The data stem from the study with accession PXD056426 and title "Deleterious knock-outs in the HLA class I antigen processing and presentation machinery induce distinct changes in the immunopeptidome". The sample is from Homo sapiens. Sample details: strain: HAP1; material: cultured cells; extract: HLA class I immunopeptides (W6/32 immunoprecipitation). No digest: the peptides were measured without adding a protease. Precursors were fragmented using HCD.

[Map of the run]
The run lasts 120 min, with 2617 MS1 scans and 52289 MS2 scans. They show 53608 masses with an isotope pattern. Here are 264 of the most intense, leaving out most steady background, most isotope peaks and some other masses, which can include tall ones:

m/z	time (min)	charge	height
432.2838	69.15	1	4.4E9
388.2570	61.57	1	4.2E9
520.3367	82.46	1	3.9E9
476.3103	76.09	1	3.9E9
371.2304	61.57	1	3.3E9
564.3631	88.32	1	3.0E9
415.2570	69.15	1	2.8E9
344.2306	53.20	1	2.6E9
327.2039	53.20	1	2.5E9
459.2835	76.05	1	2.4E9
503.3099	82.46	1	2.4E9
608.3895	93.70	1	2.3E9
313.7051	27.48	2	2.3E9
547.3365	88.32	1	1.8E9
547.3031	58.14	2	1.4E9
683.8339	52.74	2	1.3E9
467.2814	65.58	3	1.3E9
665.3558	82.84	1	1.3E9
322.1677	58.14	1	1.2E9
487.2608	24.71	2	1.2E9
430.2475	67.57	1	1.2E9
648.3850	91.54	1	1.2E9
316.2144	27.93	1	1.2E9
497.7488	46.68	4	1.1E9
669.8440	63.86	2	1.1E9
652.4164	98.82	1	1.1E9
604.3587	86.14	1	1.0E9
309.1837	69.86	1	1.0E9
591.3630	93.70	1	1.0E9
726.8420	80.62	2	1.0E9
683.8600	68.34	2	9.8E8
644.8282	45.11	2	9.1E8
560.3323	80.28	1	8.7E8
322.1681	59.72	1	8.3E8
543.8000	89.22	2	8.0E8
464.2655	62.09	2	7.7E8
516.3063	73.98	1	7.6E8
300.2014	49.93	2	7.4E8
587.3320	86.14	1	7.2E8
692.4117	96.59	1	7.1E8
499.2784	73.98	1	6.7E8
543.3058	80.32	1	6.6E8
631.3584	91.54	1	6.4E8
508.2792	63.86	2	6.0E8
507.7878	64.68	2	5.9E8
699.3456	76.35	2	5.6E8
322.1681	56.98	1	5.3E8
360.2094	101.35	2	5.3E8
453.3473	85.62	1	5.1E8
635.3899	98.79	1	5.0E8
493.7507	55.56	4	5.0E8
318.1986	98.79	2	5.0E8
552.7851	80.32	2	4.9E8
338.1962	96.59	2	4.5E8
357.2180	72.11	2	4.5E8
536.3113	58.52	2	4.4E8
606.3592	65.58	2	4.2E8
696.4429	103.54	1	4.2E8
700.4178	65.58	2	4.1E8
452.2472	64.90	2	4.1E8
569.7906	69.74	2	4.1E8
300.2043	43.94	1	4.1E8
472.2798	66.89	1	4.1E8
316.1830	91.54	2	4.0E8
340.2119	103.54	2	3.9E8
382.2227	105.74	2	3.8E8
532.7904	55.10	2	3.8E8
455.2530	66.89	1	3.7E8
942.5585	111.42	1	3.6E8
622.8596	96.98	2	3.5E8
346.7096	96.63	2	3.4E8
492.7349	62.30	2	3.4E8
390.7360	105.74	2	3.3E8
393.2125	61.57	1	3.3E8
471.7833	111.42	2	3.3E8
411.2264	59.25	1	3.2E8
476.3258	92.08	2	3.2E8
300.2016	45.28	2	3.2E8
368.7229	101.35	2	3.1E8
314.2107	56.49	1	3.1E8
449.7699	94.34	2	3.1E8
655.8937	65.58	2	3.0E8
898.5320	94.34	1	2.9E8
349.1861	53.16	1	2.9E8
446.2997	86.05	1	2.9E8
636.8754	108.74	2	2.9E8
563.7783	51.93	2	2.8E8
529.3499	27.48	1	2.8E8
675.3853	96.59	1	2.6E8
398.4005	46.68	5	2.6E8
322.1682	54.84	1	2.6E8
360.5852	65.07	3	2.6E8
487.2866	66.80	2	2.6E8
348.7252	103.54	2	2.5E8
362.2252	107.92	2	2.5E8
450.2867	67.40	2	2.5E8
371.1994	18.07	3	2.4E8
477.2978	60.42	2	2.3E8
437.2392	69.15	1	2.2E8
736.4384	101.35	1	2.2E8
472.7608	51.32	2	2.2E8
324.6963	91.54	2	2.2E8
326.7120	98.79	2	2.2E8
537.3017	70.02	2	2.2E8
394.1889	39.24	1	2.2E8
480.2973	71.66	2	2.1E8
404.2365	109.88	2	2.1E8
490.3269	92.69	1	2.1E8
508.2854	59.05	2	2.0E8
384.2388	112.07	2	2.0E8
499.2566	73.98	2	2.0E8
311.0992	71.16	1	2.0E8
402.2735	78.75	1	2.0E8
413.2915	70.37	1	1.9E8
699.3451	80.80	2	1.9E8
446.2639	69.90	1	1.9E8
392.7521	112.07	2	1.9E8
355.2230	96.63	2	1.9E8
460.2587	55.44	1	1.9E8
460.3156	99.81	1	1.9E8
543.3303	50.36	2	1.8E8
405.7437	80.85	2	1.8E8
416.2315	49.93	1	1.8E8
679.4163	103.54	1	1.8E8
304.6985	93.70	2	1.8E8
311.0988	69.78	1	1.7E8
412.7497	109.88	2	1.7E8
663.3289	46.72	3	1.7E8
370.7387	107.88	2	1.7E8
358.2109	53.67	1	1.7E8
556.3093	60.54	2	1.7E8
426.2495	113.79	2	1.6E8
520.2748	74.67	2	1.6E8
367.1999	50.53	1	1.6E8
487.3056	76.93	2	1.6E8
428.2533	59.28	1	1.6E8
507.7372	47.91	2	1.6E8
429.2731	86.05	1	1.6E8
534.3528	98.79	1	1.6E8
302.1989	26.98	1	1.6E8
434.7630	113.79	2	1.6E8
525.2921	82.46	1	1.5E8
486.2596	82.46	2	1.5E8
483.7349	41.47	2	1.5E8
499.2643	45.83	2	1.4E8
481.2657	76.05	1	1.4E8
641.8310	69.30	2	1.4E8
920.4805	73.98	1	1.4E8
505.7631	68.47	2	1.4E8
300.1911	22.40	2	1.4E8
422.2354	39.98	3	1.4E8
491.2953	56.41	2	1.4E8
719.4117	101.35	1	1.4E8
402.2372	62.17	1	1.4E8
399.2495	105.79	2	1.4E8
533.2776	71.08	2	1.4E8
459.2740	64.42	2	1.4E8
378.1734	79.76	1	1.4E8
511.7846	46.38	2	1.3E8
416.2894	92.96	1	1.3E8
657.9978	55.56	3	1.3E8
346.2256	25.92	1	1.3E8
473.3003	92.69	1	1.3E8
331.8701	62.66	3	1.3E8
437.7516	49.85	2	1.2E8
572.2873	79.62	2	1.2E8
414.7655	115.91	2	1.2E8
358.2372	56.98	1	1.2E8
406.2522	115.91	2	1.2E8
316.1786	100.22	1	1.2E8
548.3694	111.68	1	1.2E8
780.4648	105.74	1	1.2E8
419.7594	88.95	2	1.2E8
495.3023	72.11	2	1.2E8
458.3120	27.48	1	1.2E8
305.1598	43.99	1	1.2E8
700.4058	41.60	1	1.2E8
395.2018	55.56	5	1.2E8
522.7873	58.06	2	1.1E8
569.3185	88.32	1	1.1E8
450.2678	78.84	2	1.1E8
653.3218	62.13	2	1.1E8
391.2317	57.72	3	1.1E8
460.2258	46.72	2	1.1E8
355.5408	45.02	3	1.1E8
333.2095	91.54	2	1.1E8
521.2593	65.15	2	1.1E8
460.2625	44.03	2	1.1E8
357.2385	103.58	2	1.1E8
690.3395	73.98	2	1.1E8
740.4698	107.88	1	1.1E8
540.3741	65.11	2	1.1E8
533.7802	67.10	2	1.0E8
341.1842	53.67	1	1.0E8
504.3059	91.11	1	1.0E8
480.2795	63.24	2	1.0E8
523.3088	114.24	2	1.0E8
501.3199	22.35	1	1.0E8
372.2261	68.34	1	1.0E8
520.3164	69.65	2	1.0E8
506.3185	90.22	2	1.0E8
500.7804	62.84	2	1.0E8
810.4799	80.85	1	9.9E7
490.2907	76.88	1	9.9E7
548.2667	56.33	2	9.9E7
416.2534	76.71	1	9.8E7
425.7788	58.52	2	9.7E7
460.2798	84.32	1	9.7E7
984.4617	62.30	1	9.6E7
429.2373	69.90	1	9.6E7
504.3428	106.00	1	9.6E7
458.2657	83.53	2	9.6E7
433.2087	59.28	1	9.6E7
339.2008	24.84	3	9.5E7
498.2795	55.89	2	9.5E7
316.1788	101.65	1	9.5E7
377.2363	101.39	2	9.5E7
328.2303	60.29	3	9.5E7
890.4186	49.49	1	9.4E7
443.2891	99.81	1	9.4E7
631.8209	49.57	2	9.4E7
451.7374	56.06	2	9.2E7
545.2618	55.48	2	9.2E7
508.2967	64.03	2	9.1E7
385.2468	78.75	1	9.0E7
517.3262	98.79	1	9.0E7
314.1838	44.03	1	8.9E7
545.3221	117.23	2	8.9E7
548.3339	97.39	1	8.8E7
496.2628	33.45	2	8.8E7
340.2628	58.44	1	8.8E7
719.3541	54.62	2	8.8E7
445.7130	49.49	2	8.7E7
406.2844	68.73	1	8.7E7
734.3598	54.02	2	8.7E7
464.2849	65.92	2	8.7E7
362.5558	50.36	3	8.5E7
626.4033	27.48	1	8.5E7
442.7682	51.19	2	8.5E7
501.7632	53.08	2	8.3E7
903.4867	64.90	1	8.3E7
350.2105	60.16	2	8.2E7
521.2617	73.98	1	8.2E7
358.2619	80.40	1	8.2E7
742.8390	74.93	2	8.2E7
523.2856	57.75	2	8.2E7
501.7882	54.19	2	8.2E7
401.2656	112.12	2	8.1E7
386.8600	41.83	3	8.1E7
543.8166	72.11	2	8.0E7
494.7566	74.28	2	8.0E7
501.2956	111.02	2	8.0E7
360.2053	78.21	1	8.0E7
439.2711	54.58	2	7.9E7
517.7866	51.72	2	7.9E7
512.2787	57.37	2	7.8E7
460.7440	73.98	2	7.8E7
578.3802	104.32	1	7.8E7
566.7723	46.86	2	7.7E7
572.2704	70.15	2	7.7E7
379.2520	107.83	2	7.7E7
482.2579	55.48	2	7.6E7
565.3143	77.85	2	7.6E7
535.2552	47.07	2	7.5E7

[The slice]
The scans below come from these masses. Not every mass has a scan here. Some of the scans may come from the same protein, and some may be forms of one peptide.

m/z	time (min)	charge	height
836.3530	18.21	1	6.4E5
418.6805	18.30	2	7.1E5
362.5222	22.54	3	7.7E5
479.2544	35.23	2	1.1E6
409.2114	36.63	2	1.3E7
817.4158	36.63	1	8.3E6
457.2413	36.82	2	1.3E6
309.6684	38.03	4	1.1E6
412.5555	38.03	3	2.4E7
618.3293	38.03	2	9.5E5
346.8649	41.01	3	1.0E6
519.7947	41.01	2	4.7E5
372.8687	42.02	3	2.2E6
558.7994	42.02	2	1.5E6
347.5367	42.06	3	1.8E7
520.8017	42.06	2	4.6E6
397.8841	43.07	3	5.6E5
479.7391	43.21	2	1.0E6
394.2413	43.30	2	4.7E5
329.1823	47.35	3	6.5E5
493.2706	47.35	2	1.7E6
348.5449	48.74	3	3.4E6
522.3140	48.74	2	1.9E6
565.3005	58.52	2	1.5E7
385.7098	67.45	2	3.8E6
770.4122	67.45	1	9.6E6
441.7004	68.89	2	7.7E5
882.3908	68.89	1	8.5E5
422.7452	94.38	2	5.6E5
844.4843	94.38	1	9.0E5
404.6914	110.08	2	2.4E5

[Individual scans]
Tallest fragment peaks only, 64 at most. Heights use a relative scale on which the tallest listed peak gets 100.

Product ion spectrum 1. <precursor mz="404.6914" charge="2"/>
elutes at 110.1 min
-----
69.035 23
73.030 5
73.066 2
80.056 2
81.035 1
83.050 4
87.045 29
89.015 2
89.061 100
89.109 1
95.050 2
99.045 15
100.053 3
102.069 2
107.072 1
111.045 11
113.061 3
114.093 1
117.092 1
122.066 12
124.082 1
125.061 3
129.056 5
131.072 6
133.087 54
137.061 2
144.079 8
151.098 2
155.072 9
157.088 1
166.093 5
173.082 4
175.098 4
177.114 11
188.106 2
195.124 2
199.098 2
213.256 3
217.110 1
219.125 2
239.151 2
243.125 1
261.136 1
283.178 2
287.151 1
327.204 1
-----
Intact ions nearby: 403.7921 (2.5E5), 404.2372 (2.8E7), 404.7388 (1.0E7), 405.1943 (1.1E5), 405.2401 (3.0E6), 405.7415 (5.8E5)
Best candidate: no peptide assigned

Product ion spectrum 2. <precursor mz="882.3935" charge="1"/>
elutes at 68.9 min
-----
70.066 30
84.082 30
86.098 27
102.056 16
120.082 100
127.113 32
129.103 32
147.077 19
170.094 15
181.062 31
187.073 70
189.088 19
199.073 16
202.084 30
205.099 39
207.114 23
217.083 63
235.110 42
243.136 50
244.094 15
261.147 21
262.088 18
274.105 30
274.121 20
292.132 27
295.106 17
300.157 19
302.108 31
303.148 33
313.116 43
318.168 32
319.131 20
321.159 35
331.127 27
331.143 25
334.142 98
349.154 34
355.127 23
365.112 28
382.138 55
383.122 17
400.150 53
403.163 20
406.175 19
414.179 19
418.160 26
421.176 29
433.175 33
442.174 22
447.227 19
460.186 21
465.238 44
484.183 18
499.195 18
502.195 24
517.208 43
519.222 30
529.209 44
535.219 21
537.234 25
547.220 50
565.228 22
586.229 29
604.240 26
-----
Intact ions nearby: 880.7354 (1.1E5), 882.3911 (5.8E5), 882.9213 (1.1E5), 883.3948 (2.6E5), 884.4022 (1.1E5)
Best candidate: SEGGSFGEL
Posterior probability: 0.99
What each peak is: {"Imm-L/I": 86.098, "Imm-E": 102.056, "Imm-F": 120.082, "a2": 189.088, "int(GGS)": 202.084, "b2": 217.083, "y2-H2O": 243.136, "int(EGG)": 244.094, "y2": 261.147, "b3": 274.105, "int(GSF-H2O)": 274.121, "int(GSF)": 292.132, "y3-H2O": 300.157, "b4-H2O": 313.116, "y3": 318.168, "b4": 331.127, "int(FGE)": 334.142, "int(GGSF)": 349.154, "b5-H2O": 400.150, "b5": 418.160, "int(SFGE)": 421.176, "y4-H2O": 447.227, "y4": 465.238, "a6": 537.234, "b6-H2O": 547.220, "b6": 565.228, "b7-H2O": 604.240}

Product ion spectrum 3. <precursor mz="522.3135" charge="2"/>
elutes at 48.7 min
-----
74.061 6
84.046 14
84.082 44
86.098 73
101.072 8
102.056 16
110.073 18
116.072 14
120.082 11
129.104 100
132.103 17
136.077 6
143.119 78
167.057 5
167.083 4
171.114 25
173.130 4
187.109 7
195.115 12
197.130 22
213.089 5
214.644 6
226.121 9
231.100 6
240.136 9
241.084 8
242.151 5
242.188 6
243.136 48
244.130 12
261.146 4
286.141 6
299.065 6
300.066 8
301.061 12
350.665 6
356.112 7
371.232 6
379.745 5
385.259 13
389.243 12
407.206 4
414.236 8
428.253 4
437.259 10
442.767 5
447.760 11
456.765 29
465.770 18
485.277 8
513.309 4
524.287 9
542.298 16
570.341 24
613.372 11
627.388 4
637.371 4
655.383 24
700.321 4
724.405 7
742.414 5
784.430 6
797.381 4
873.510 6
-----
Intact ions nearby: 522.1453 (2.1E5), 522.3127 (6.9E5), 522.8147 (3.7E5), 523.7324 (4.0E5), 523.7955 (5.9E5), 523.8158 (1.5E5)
Best candidate: GLDKQIKEI
Posterior probability: 0.99
What each peak is: {"Imm-E-H2O": 84.046, "Imm-K-NH3": 84.082, "Imm-L/I": 86.098, "Imm-Q": 101.072, "Imm-E": 102.056, "y1": 132.103, "a2": 143.119, "b2": 171.114, "int(QI)": 242.151, "int(IK)": 242.188, "y2-H2O": 243.136, "int(DK)": 244.130, "y2": 261.146, "b3": 286.141, "y3-H2O": 371.232, "y6++": 379.745, "y3": 389.243, "b4": 414.236, "y7-H2O++": 428.253, "y7++": 437.259, "b8-H2O++": 447.760, "b8++": 456.765, "int(LDKQ)": 485.277, "parent-H2O++": 513.309, "b5-H2O": 524.287, "b5": 542.298, "a6": 627.388, "b6-H2O": 637.371, "b6": 655.383, "y7": 873.510}

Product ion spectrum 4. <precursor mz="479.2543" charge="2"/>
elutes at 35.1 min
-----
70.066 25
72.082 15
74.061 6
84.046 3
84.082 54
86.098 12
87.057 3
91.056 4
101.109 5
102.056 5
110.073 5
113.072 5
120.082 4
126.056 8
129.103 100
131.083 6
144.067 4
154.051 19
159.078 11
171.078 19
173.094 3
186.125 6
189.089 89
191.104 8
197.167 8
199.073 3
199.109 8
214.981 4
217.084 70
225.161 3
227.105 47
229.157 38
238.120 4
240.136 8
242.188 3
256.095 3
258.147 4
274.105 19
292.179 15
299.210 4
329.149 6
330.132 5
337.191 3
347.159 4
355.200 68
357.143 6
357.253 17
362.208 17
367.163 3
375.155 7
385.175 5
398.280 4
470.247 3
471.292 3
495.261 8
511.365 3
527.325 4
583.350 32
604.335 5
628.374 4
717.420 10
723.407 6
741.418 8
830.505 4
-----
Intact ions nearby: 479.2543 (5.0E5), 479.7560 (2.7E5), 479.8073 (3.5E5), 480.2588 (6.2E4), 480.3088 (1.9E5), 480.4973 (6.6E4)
Best candidate: SEGTPEKPL
Posterior probability: 0.99
What each peak is: {"Imm-P": 70.066, "Imm-T": 74.061, "Imm-E-H2O": 84.046, "Imm-K-NH3": 84.082, "Imm-L/I": 86.098, "Imm-K": 101.109, "Imm-E": 102.056, "int(GT-CO)": 131.083, "int(GT)": 159.078, "a2": 189.089, "b2-H2O": 199.073, "int(TP)": 199.109, "b2": 217.084, "int(PE)": 227.105, "y2": 229.157, "int(EK-H2O)": 240.136, "b3-H2O": 256.095, "int(EK)": 258.147, "b3": 274.105, "y5++": 292.179, "int(PEK-H2O)": 337.191, "a4": 347.159, "int(PEK)": 355.200, "b4-H2O": 357.143, "y3": 357.253, "y7-H2O++": 362.208, "b4": 375.155, "int(EGTP)": 385.175, "parent-H2O++": 470.247, "y5": 583.350, "y7-H2O": 723.407, "y7": 741.418}

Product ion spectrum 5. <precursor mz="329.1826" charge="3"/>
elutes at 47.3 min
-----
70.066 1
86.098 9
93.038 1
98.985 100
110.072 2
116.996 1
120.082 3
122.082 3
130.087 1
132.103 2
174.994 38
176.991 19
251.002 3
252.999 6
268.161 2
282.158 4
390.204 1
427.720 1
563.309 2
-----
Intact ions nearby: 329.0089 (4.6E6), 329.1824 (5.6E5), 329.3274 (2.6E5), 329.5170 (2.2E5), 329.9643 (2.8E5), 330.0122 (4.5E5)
Best candidate: RATPHFSGL
Posterior probability: 0.90
What each peak is: {"Imm-P": 70.066, "Imm-L/I": 86.098, "Imm-H": 110.072, "Imm-F": 120.082, "y1": 132.103, "b5++": 282.158, "b7-H2O++": 390.204, "b8++": 427.720, "b5": 563.309}

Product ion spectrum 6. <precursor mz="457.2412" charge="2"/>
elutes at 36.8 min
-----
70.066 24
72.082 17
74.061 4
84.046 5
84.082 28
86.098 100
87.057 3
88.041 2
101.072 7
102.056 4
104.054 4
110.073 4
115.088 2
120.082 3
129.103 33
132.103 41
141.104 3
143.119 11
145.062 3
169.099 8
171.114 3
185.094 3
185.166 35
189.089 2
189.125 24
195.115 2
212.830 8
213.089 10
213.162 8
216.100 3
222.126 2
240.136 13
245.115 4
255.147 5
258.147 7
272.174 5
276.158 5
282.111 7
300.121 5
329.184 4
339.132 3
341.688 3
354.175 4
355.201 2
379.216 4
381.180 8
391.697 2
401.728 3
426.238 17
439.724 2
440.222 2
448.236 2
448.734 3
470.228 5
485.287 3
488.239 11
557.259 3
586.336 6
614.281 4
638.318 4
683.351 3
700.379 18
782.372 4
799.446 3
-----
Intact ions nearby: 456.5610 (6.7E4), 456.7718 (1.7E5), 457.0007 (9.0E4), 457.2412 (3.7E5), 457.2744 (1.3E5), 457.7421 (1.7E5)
Best candidate: KEPAPDSGL
Posterior probability: 0.99
What each peak is: {"Imm-P": 70.066, "Imm-E-H2O": 84.046, "Imm-K-NH3": 84.082, "Imm-L/I": 86.098, "Imm-D": 88.041, "Imm-E": 102.056, "y1": 132.103, "int(PA-CO)": 141.104, "int(SG)": 145.062, "int(PA)": 169.099, "y2-H2O": 171.114, "int(PD-CO)": 185.094, "y2": 189.125, "int(PD)": 213.089, "b2-H2O": 240.136, "b2": 258.147, "y3": 276.158, "int(PDS-H2O)": 282.111, "int(PDS)": 300.121, "b7-H2O++": 354.175, "b3": 355.201, "int(PAPD)": 381.180, "b4": 426.238, "parent-H2O++": 448.236, "parent-H2O++ isotope": 448.734, "y5-H2O": 470.228, "y5": 488.239, "b6": 638.318, "b8": 782.372}

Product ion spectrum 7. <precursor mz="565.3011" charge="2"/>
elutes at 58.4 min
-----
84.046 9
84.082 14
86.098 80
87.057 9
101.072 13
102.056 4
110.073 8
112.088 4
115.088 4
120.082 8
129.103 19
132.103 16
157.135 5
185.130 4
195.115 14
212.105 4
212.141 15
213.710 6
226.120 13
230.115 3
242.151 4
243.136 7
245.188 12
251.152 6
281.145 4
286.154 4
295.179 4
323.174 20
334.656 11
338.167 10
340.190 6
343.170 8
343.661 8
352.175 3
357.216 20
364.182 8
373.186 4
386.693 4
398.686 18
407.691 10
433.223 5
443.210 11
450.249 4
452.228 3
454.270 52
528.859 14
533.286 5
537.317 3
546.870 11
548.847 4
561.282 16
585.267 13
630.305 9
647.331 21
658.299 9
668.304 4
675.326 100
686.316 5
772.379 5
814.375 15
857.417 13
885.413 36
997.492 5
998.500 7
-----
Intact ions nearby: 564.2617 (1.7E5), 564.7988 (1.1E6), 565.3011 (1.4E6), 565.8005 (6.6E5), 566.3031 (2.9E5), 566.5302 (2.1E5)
Best candidate: RESPDTQALL
Posterior probability: 0.99
What each peak is: {"Imm-E-H2O": 84.046, "Imm-L/I": 86.098, "Imm-Q": 101.072, "Imm-E": 102.056, "Imm-R-NH3": 112.088, "y1": 132.103, "y2": 245.188, "b2": 286.154, "b6-H2O++": 334.656, "b6++": 343.661, "b3": 373.186, "b7-H2O++": 398.686, "b7++": 407.691, "b8++": 443.210, "b4-H2O": 452.228, "b5": 585.267, "b6-H2O": 668.304, "b6": 686.316, "b7": 814.375, "a8": 857.417, "b8": 885.413, "b9": 998.500}

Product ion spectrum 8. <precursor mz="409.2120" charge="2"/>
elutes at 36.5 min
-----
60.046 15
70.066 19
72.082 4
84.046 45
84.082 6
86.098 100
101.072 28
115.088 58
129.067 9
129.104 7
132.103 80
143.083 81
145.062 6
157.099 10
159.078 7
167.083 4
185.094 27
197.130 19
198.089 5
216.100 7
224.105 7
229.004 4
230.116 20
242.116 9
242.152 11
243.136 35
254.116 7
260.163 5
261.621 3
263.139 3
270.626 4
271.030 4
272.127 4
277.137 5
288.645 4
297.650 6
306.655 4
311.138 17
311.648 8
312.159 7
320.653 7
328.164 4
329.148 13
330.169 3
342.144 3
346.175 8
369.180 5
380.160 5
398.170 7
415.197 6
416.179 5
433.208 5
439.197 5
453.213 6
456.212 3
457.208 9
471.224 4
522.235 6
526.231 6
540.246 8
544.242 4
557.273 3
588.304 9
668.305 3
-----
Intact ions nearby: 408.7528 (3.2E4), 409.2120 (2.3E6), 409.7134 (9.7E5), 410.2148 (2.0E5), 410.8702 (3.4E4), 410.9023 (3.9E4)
Best candidate: PSGSQTQI
Posterior probability: 0.90
What each peak is: {"Imm-S": 60.046, "Imm-P": 70.066, "Imm-Q-NH3": 84.046, "Imm-L/I": 86.098, "Imm-Q": 101.072, "y1": 132.103, "int(SG)": 145.062, "a2": 157.099, "b2-H2O": 167.083, "b2": 185.094, "int(SQ-H2O)": 198.089, "int(SQ)": 216.100, "b3-H2O": 224.105, "int(QT)": 230.116, "b3": 242.116, "y2-H2O": 242.152, "y2-NH3": 243.136, "y2": 260.163, "b4-H2O": 311.138, "b4": 329.148, "b5-H2O": 439.197, "b5": 457.208, "b6-H2O": 540.246, "b7-H2O": 668.305}

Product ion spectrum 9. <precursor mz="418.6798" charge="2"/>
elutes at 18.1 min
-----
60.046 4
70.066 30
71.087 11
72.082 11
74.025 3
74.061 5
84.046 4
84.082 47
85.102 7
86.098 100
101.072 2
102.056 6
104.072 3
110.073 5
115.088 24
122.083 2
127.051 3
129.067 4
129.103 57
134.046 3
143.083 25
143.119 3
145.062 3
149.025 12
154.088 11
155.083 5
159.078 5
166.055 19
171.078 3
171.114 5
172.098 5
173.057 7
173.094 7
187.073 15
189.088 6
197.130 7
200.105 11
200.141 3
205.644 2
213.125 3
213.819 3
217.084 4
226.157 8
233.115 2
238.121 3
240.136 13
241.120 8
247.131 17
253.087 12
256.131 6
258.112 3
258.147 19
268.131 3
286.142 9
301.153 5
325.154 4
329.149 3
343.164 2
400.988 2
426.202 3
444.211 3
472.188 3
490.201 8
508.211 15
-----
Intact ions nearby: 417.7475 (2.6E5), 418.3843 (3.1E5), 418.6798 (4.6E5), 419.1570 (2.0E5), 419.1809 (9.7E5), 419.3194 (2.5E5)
Best candidate: AAGEPGTSM[Oxidation]
Posterior probability: 0.99
What each peak is: {"Imm-S": 60.046, "Imm-P": 70.066, "Imm-T": 74.061, "Imm-E-H2O": 84.046, "Imm-E": 102.056, "a2": 115.088, "b2": 143.083, "y1": 166.055, "y2-CH4SO": 189.088, "b3": 200.105, "int(PGT-H2O)": 238.121, "y2": 253.087, "int(PGT)": 256.131, "int(AGE)": 258.112, "a4": 301.153, "b4": 329.149, "int(PGTS)": 343.164, "b5": 426.202, "y5-CH4SO": 444.211, "y5-H2O": 490.201, "y5": 508.211}

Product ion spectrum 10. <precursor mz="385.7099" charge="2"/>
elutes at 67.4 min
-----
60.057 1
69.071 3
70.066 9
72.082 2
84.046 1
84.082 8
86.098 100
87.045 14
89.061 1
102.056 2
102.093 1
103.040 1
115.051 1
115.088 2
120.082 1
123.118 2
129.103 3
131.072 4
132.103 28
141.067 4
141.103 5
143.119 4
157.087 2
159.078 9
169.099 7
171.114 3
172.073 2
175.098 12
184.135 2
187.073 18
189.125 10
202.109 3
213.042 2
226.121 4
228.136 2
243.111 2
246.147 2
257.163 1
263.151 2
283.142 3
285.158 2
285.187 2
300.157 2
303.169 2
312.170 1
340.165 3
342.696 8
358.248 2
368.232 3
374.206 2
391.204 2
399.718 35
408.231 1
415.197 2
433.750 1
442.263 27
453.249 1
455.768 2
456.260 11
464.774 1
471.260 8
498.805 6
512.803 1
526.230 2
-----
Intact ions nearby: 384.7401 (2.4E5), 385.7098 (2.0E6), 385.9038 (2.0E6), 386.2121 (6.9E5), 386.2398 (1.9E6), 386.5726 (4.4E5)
Best candidate: GELPAGGGL
Posterior probability: 0.98
What each peak is: {"Imm-P": 70.066, "Imm-E-H2O": 84.046, "Imm-L/I": 86.098, "Imm-E": 102.056, "int(GG)": 115.051, "y1": 132.103, "int(PA-CO)": 141.103, "a2": 159.078, "int(PA)": 169.099, "y2-H2O": 171.114, "int(GGG)": 172.073, "b2": 187.073, "y2": 189.125, "int(PAG)": 226.121, "y3-H2O": 228.136, "int(AGGG)": 243.111, "y3": 246.147, "int(PAGG)": 283.142, "y4-H2O": 285.158, "b3": 300.157, "y4": 303.169, "int(PAGGG)": 340.165, "y5": 374.206, "y6": 471.260}

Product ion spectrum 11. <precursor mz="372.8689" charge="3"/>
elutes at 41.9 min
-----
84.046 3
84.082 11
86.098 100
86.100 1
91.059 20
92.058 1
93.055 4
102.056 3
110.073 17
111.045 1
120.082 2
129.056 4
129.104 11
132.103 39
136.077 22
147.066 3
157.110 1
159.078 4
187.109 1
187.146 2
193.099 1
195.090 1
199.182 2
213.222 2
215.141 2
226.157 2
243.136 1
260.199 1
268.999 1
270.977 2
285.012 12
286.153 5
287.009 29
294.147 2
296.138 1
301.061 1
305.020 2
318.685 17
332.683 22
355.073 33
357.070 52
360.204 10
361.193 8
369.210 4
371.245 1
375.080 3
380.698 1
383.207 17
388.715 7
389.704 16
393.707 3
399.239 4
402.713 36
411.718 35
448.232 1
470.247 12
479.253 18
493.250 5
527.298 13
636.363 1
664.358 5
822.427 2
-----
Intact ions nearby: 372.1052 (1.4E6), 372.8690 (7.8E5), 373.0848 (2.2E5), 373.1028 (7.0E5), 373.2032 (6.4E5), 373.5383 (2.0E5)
Best candidate: RELAGHTGYL
Posterior probability: 0.99
What each peak is: {"Imm-E-H2O": 84.046, "Imm-L/I": 86.098, "Imm-E": 102.056, "Imm-H": 110.073, "y1": 132.103, "Imm-Y": 136.077, "int(TG)": 159.078, "int(GH)": 195.090, "int(EL-CO)": 215.141, "int(EL)": 243.136, "b2": 286.153, "int(GHT)": 296.138, "b6++": 332.683, "a3": 371.245, "b7++": 383.207, "b3": 399.239, "b8-H2O++": 402.713, "b8++": 411.718, "b9++": 493.250, "b5": 527.298, "a6": 636.363, "b6": 664.358, "b8": 822.427}

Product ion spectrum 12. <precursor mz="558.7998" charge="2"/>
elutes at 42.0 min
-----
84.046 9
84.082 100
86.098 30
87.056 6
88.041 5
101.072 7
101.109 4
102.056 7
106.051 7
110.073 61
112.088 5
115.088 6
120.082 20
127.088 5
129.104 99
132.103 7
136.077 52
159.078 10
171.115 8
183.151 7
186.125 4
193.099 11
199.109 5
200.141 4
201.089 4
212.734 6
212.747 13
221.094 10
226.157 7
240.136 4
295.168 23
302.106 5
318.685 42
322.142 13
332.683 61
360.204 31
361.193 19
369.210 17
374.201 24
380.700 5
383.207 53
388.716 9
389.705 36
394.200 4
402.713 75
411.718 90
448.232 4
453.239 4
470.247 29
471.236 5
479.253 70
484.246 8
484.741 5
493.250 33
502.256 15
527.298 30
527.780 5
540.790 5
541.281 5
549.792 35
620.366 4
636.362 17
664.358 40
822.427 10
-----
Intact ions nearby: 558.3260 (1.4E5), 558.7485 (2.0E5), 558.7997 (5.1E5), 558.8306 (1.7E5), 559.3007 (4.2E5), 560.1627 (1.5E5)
The same neutral mass as scan 11, in a different charge state and at about the same time. Shared peaks include scan 11's b5, b6, b6++, b7++, b8, b8++, b9++ and y1.
Best candidate: RELAGHTGYL
Posterior probability: 0.99
What each peak is: {"Imm-E-H2O": 84.046, "Imm-L/I": 86.098, "Imm-E": 102.056, "Imm-H": 110.073, "Imm-R-NH3": 112.088, "y1": 132.103, "Imm-Y": 136.077, "int(TG)": 159.078, "int(GY-CO)": 193.099, "int(GY)": 221.094, "y2": 295.168, "int(TGY)": 322.142, "b6++": 332.683, "b7-H2O++": 374.201, "b7++": 383.207, "b8-H2O++": 402.713, "b8++": 411.718, "y4": 453.239, "b9-H2O++": 484.246, "b9-NH3++": 484.741, "b9++": 493.250, "b5": 527.298, "parent-H2O++": 549.792, "a6": 636.362, "b6": 664.358, "b8": 822.427}

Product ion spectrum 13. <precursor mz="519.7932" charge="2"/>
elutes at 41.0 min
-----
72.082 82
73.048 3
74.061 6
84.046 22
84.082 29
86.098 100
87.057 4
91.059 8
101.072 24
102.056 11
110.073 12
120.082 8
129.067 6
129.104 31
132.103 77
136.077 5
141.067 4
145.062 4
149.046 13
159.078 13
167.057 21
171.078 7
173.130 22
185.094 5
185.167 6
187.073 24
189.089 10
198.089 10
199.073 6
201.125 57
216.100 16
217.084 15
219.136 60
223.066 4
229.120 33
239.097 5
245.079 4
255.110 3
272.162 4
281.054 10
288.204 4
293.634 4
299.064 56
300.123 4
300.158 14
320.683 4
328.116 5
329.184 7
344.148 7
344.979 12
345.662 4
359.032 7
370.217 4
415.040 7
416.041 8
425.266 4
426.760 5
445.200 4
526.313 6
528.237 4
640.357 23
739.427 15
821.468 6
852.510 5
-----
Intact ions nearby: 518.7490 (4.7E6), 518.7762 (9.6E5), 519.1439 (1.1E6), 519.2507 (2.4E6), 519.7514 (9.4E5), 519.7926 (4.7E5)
Best candidate: GELVNTHRL
Posterior probability: 0.99
What each peak is: {"Imm-V": 72.082, "Imm-T": 74.061, "Imm-E-H2O": 84.046, "Imm-L/I": 86.098, "Imm-N": 87.057, "Imm-E": 102.056, "Imm-H": 110.073, "y1": 132.103, "a2": 159.078, "b2": 187.073, "a3": 272.162, "y2": 288.204, "b3": 300.158, "y5++": 320.683, "y6++": 370.217, "y3": 425.266, "y7++": 426.760, "y4": 526.313, "y5": 640.357, "y6": 739.427, "y7": 852.510}

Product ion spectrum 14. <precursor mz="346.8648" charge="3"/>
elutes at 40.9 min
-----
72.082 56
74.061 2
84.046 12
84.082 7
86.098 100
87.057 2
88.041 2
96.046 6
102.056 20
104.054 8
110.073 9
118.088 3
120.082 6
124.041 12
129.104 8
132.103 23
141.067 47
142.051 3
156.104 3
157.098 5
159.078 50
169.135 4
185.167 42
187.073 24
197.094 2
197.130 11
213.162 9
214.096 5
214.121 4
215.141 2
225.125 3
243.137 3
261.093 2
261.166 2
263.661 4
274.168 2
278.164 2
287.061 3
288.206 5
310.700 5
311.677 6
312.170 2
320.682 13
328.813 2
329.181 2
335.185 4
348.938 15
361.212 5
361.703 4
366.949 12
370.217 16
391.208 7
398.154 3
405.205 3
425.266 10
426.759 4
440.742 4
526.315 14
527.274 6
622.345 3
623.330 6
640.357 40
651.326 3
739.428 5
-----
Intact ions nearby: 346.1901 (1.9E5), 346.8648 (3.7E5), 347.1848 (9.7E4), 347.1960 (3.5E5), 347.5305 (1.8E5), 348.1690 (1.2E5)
The same neutral mass as scan 13, in a different charge state and at about the same time. The peaks in common include scan 13's y2, y3, y4, y5, y5++, y6, y6++ and y7++.
Best candidate: GELVNTHRL
Posterior probability: 0.99
What each peak is: {"Imm-V": 72.082, "Imm-T": 74.061, "Imm-E-H2O": 84.046, "Imm-L/I": 86.098, "Imm-N": 87.057, "Imm-E": 102.056, "Imm-H": 110.073, "y1": 132.103, "a2": 159.078, "int(LV-CO)": 185.167, "b2": 187.073, "int(LV)": 213.162, "int(VN)": 214.121, "int(EL-CO)": 215.141, "int(EL-H2O)": 225.125, "int(EL)": 243.137, "y4++": 263.661, "y2": 288.206, "y5-H2O++": 311.677, "y5-NH3++": 312.170, "y5++": 320.682, "y6-H2O++": 361.212, "y6-NH3++": 361.703, "y6++": 370.217, "y3": 425.266, "y7++": 426.759, "y4": 526.315, "y5-H2O": 622.345, "y5-NH3": 623.330, "y5": 640.357, "y6": 739.428}

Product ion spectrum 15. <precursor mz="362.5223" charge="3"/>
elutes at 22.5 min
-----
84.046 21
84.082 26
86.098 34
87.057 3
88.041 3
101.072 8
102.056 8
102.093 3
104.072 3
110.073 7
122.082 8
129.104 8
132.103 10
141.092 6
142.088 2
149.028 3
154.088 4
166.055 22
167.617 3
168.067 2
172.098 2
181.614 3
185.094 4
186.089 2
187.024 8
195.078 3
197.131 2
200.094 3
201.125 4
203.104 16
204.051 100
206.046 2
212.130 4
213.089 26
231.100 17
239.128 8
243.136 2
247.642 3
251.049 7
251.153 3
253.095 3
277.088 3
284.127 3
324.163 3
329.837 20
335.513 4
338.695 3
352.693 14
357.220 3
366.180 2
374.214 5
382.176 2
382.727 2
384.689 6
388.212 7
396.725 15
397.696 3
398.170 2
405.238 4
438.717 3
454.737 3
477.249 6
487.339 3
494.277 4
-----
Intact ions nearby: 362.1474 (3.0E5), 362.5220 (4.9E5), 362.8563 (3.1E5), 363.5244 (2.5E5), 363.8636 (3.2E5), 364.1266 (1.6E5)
Best candidate: KLHDINAQM[Oxidation]
Posterior probability: 0.90
What each peak is: {"Imm-Q-NH3": 84.046, "Imm-K-NH3": 84.082, "Imm-L/I": 86.098, "Imm-N": 87.057, "Imm-D": 88.041, "Imm-Q": 101.072, "y1-CH4SO": 102.056, "Imm-H": 110.073, "y1": 166.055, "b3-NH3++": 181.614, "b4-NH3++": 239.128, "b4++": 247.642, "y2-NH3": 277.088, "b6-NH3++": 352.693, "int(LHD)": 366.180, "b7-NH3++": 388.212, "b7++": 396.725, "b4-NH3": 477.249, "b4": 494.277}

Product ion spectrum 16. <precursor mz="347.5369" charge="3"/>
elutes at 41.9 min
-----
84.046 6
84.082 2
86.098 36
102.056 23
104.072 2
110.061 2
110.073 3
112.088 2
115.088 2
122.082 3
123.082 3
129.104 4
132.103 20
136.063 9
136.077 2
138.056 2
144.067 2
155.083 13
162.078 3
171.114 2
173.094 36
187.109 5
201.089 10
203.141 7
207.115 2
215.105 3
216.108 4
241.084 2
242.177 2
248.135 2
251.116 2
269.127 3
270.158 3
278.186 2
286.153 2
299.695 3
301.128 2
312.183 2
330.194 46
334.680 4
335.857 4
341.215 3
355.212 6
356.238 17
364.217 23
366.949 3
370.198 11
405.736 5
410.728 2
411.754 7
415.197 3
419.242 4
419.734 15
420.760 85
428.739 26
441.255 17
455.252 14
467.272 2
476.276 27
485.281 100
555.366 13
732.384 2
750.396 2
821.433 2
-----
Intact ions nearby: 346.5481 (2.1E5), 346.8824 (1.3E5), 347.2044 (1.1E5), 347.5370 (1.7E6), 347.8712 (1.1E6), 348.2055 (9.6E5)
Best candidate: AEERPRVAL
Posterior probability: 0.99
What each peak is: {"Imm-E-H2O": 84.046, "Imm-L/I": 86.098, "Imm-E": 102.056, "Imm-R-NH3": 112.088, "y1": 132.103, "int(VA)": 171.114, "a2": 173.094, "b2": 201.089, "y2": 203.141, "y5++": 278.186, "int(ER)": 286.153, "y6++": 356.238, "b6++": 370.198, "b7-H2O++": 410.728, "y7-H2O++": 411.754, "int(EER)": 415.197, "b7++": 419.734, "y7++": 420.760, "b8++": 455.252, "y8-H2O++": 476.276, "y8++": 485.281, "y5": 555.366, "b7-NH3": 821.433}

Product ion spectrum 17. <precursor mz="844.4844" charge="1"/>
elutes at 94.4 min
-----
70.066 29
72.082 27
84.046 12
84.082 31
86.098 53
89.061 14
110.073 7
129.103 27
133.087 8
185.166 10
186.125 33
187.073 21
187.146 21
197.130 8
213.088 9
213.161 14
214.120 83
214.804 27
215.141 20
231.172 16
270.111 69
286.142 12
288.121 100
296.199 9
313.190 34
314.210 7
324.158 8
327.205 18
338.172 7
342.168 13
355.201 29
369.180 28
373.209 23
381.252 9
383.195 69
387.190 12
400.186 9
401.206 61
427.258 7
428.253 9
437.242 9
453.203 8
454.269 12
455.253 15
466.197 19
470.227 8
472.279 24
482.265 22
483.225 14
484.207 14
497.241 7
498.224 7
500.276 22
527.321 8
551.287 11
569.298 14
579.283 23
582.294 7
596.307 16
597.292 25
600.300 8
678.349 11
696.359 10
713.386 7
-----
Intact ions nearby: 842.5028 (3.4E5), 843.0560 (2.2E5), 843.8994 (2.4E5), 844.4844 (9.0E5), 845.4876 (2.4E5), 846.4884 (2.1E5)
Best candidate: GETIVNVL
Posterior probability: 0.99
What each peak is: {"Imm-V": 72.082, "Imm-E-H2O": 84.046, "Imm-L/I": 86.098, "b2": 187.073, "y2-H2O": 213.161, "y2": 231.172, "b3": 288.121, "int(TIV-H2O)": 296.199, "int(VNV)": 313.190, "int(TIV)": 314.210, "y3-H2O": 327.205, "a4": 373.209, "b4-H2O": 383.195, "b4": 401.206, "y4-NH3": 427.258, "int(TIVN)": 428.253, "a5": 472.279, "b5-H2O": 482.265, "b5": 500.276, "b6-H2O": 596.307, "b6-NH3": 597.292, "b7-NH3": 696.359, "b7": 713.386}

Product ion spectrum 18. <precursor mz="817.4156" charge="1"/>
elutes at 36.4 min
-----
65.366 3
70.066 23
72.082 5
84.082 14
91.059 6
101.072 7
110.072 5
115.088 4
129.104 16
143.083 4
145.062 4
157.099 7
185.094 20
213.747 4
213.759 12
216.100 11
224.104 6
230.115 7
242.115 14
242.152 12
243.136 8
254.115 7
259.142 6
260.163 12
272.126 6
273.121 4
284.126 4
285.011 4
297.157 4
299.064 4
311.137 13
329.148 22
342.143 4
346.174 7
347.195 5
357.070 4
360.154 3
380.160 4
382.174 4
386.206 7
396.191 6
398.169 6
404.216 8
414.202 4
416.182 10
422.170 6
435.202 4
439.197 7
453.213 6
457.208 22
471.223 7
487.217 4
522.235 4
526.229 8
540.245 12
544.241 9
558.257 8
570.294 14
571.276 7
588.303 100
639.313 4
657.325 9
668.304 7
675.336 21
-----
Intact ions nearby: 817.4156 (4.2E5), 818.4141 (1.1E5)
Best candidate: AASPSGSQL
Posterior probability: 0.99
What each peak is: {"Imm-P": 70.066, "Imm-Q": 101.072, "a2": 115.088, "b2": 143.083, "int(SG)": 145.062, "int(SP-CO)": 157.099, "int(SP)": 185.094, "int(SQ)": 216.100, "int(PSG-H2O)": 224.104, "b3": 230.115, "int(PSG)": 242.115, "y2-H2O": 242.152, "int(SPS-H2O)": 254.115, "y2": 260.163, "int(SPS)": 272.126, "int(GSQ)": 273.121, "int(SPSG)": 329.148, "y3": 347.195, "int(SGSQ)": 360.154, "y4-H2O": 386.206, "b5-H2O": 396.191, "y4": 404.216, "b5": 414.202, "b6-H2O": 453.213, "int(PSGSQ)": 457.208, "b6": 471.223, "b7-H2O": 540.245, "b7": 558.257, "y6-H2O": 570.294, "y6-NH3": 571.276, "y6": 588.303, "y7-H2O": 657.325, "b8-H2O": 668.304, "y7": 675.336}

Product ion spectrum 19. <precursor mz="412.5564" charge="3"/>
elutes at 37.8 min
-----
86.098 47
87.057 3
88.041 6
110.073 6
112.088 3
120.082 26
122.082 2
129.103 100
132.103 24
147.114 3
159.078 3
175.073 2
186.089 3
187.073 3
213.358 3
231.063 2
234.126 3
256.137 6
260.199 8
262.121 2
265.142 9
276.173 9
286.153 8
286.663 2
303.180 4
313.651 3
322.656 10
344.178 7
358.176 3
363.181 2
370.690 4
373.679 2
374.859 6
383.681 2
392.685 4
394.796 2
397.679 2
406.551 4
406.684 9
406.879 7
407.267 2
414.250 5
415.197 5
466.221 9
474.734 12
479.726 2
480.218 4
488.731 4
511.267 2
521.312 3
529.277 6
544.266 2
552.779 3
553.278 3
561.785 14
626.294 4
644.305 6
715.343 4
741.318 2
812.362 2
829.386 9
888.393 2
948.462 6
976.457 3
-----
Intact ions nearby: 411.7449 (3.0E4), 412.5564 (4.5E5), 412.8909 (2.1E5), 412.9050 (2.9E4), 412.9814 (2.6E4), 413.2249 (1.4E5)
Best candidate: REKDDANFKL
Posterior probability: 0.99
What each peak is: {"Imm-L/I": 86.098, "Imm-N": 87.057, "Imm-D": 88.041, "Imm-R-NH3": 112.088, "Imm-F": 120.082, "y1": 132.103, "int(DA-CO)": 159.078, "int(AN)": 186.089, "int(DA)": 187.073, "int(DD)": 231.063, "int(NF-CO)": 234.126, "b4-H2O++": 256.137, "y2": 260.199, "int(NF)": 262.121, "b4++": 265.142, "int(FK)": 276.173, "b2": 286.153, "b5-H2O++": 313.651, "b5++": 322.656, "b6++": 358.176, "parent-H2O+++": 406.551, "b7-NH3++": 406.684, "parent-NH3+++": 406.879, "y3": 407.267, "b3": 414.250, "b7++": 415.197, "b8-H2O++": 479.726, "b8-NH3++": 480.218, "b8++": 488.731, "b4-H2O": 511.267, "y4": 521.312, "b4": 529.277, "b9-NH3++": 544.266, "b9++": 552.779, "b9++ isotope": 553.278, "b5-H2O": 626.294, "b5": 644.305, "b6": 715.343, "b7-NH3": 812.362, "b7": 829.386, "a8": 948.462, "b8": 976.457}

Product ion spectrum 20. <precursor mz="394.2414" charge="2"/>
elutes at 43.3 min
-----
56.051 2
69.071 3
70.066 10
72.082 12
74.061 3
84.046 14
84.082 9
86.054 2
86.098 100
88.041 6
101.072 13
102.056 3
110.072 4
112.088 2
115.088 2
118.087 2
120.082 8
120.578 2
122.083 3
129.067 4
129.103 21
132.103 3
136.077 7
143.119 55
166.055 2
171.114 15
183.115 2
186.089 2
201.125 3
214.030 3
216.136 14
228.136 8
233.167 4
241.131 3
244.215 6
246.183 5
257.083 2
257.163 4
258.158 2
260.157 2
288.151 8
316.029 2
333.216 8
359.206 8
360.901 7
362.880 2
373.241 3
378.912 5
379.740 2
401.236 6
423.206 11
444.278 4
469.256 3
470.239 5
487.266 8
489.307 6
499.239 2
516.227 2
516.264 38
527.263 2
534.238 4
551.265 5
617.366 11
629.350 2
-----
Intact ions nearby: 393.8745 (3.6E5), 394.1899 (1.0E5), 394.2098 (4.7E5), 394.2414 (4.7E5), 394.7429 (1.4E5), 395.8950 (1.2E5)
Best candidate: GLGAGVSKV
Posterior probability: 0.99
What each peak is: {"Imm-V": 72.082, "Imm-K-NH3": 84.082, "Imm-L/I": 86.098, "int(GA-CO)": 101.072, "y1": 118.087, "int(GA)": 129.067, "a2": 143.119, "b2": 171.114, "int(GAG)": 186.089, "int(SK)": 216.136, "b3": 228.136, "y2": 246.183, "y3": 333.216, "y5": 489.307, "y7": 617.366}

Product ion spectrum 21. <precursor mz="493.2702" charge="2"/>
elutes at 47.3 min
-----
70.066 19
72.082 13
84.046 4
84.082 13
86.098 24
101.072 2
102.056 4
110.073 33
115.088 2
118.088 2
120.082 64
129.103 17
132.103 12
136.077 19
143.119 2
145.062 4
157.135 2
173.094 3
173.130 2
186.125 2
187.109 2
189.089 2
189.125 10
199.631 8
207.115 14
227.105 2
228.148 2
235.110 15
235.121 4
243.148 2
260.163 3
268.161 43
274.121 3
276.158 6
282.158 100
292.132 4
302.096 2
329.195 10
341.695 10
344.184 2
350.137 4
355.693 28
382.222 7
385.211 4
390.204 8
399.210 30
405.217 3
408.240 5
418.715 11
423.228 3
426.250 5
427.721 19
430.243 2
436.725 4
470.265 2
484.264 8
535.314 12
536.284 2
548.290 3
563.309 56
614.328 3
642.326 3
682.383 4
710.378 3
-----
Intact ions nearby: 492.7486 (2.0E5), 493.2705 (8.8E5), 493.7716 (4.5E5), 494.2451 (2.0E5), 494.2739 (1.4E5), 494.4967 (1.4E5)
The same neutral mass as scan 5, in a different charge state and at about the same time. Shared peaks include that scan's b5, b5++, b8++ and y1.
Best candidate: RATPHFSGL
Posterior probability: 0.99
What each peak is: {"Imm-P": 70.066, "Imm-L/I": 86.098, "Imm-H": 110.073, "Imm-F": 120.082, "y1": 132.103, "int(SG)": 145.062, "int(AT)": 173.094, "y2": 189.125, "int(FS-CO)": 207.115, "b2": 228.148, "int(FS)": 235.110, "int(PH)": 235.121, "int(FSG-H2O)": 274.121, "y3": 276.158, "b5++": 282.158, "int(FSG)": 292.132, "b3": 329.195, "b6++": 355.693, "b7-H2O++": 390.204, "b7++": 399.210, "y4-H2O": 405.217, "b4-H2O": 408.240, "b8-H2O++": 418.715, "y4": 423.228, "b4": 426.250, "b8++": 427.721, "parent-H2O++": 484.264, "a5": 535.314, "b5": 563.309, "a6": 682.383, "b6": 710.378}

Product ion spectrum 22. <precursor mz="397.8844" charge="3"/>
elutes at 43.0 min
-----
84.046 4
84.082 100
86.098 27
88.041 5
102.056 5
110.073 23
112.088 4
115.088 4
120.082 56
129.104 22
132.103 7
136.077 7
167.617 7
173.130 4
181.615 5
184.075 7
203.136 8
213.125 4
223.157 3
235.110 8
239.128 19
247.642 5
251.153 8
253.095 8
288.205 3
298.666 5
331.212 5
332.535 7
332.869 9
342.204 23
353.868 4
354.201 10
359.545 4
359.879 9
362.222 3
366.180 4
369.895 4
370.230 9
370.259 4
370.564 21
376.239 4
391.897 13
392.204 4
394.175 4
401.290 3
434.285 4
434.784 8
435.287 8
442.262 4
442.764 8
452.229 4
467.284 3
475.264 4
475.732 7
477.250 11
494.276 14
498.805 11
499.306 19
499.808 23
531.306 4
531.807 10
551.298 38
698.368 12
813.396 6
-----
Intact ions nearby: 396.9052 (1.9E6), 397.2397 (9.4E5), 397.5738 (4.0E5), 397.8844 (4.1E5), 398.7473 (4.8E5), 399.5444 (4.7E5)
Best candidate: KLHDFGYRGV
Posterior probability: 0.99
What each peak is: {"Imm-K-NH3": 84.082, "Imm-L/I": 86.098, "Imm-D": 88.041, "Imm-H": 110.073, "Imm-R-NH3": 112.088, "Imm-F": 120.082, "Imm-Y": 136.077, "b3-NH3++": 181.615, "b4-NH3++": 239.128, "b4++": 247.642, "y3": 331.212, "b3-NH3": 362.222, "int(LHD)": 366.180, "parent-NH3+++": 392.204, "y8++": 475.732, "b4-NH3": 477.250, "b4": 494.276, "y5": 551.298, "b6": 698.368, "y7": 813.396}

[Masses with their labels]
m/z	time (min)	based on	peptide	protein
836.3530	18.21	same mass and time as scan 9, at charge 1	AAGEPGTSM[Oxidation]	RNF20
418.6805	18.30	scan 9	AAGEPGTSM[Oxidation]	RNF20
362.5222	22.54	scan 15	KLHDINAQM[Oxidation]	AP2B1
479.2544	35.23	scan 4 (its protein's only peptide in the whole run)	SEGTPEKPL	MARCHF6 (rests on one peptide)
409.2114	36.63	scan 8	PSGSQTQI	-
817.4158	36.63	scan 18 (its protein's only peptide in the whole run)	AASPSGSQL	UTP4 (rests on one peptide)
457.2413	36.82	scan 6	KEPAPDSGL	ISOC2
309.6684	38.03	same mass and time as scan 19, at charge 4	REKDDANFKL	RNF20 (or a close relative)
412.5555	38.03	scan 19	REKDDANFKL	RNF20 (or a close relative)
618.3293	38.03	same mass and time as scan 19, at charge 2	REKDDANFKL	RNF20 (or a close relative)
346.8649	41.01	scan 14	GELVNTHRL	IQGAP3
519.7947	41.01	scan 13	GELVNTHRL	IQGAP3
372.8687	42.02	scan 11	RELAGHTGYL	GNB1
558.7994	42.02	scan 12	RELAGHTGYL	GNB1
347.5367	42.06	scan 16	AEERPRVAL	DIP2B
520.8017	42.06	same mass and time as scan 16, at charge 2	AEERPRVAL	DIP2B
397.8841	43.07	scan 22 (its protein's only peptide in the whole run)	KLHDFGYRGV	NAMPT (rests on one peptide)
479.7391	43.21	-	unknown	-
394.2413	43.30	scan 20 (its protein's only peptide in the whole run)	GLGAGVSKV	ARAP1 (rests on one peptide)
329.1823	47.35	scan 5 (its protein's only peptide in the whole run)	RATPHFSGL	TUFM (rests on one peptide)
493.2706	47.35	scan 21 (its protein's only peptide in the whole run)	RATPHFSGL	TUFM (rests on one peptide)
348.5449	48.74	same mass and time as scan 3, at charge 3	GLDKQIKEI	PSMC5
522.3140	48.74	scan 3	GLDKQIKEI	PSMC5
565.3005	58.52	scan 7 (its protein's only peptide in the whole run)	RESPDTQALL	TMEM44 (rests on one peptide)
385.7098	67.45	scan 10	GELPAGGGL	RAVER1
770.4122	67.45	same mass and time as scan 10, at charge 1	GELPAGGGL	RAVER1
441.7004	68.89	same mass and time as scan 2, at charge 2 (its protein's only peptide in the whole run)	SEGGSFGEL	PRKAR1B (rests on one peptide)
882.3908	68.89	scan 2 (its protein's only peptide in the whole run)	SEGGSFGEL	PRKAR1B (rests on one peptide)
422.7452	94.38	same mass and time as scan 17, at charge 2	GETIVNVL	DIP2B
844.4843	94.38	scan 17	GETIVNVL	DIP2B
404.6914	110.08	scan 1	unknown	-

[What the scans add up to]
- Scans 9 and 19: 2 peptides of E3 ubiquitin-protein ligase BRE1A (RNF20, Q5VTR2). These scans cover residues 9-17 and 754-763 of its 975 residues. 1 of the peptides could also come from a close relative.
- Scans 16 and 17: 2 peptides of Disco-interacting protein 2 homolog B (DIP2B, Q9P265). These scans cover residues 552-559 and 1286-1294 of its 1576 residues.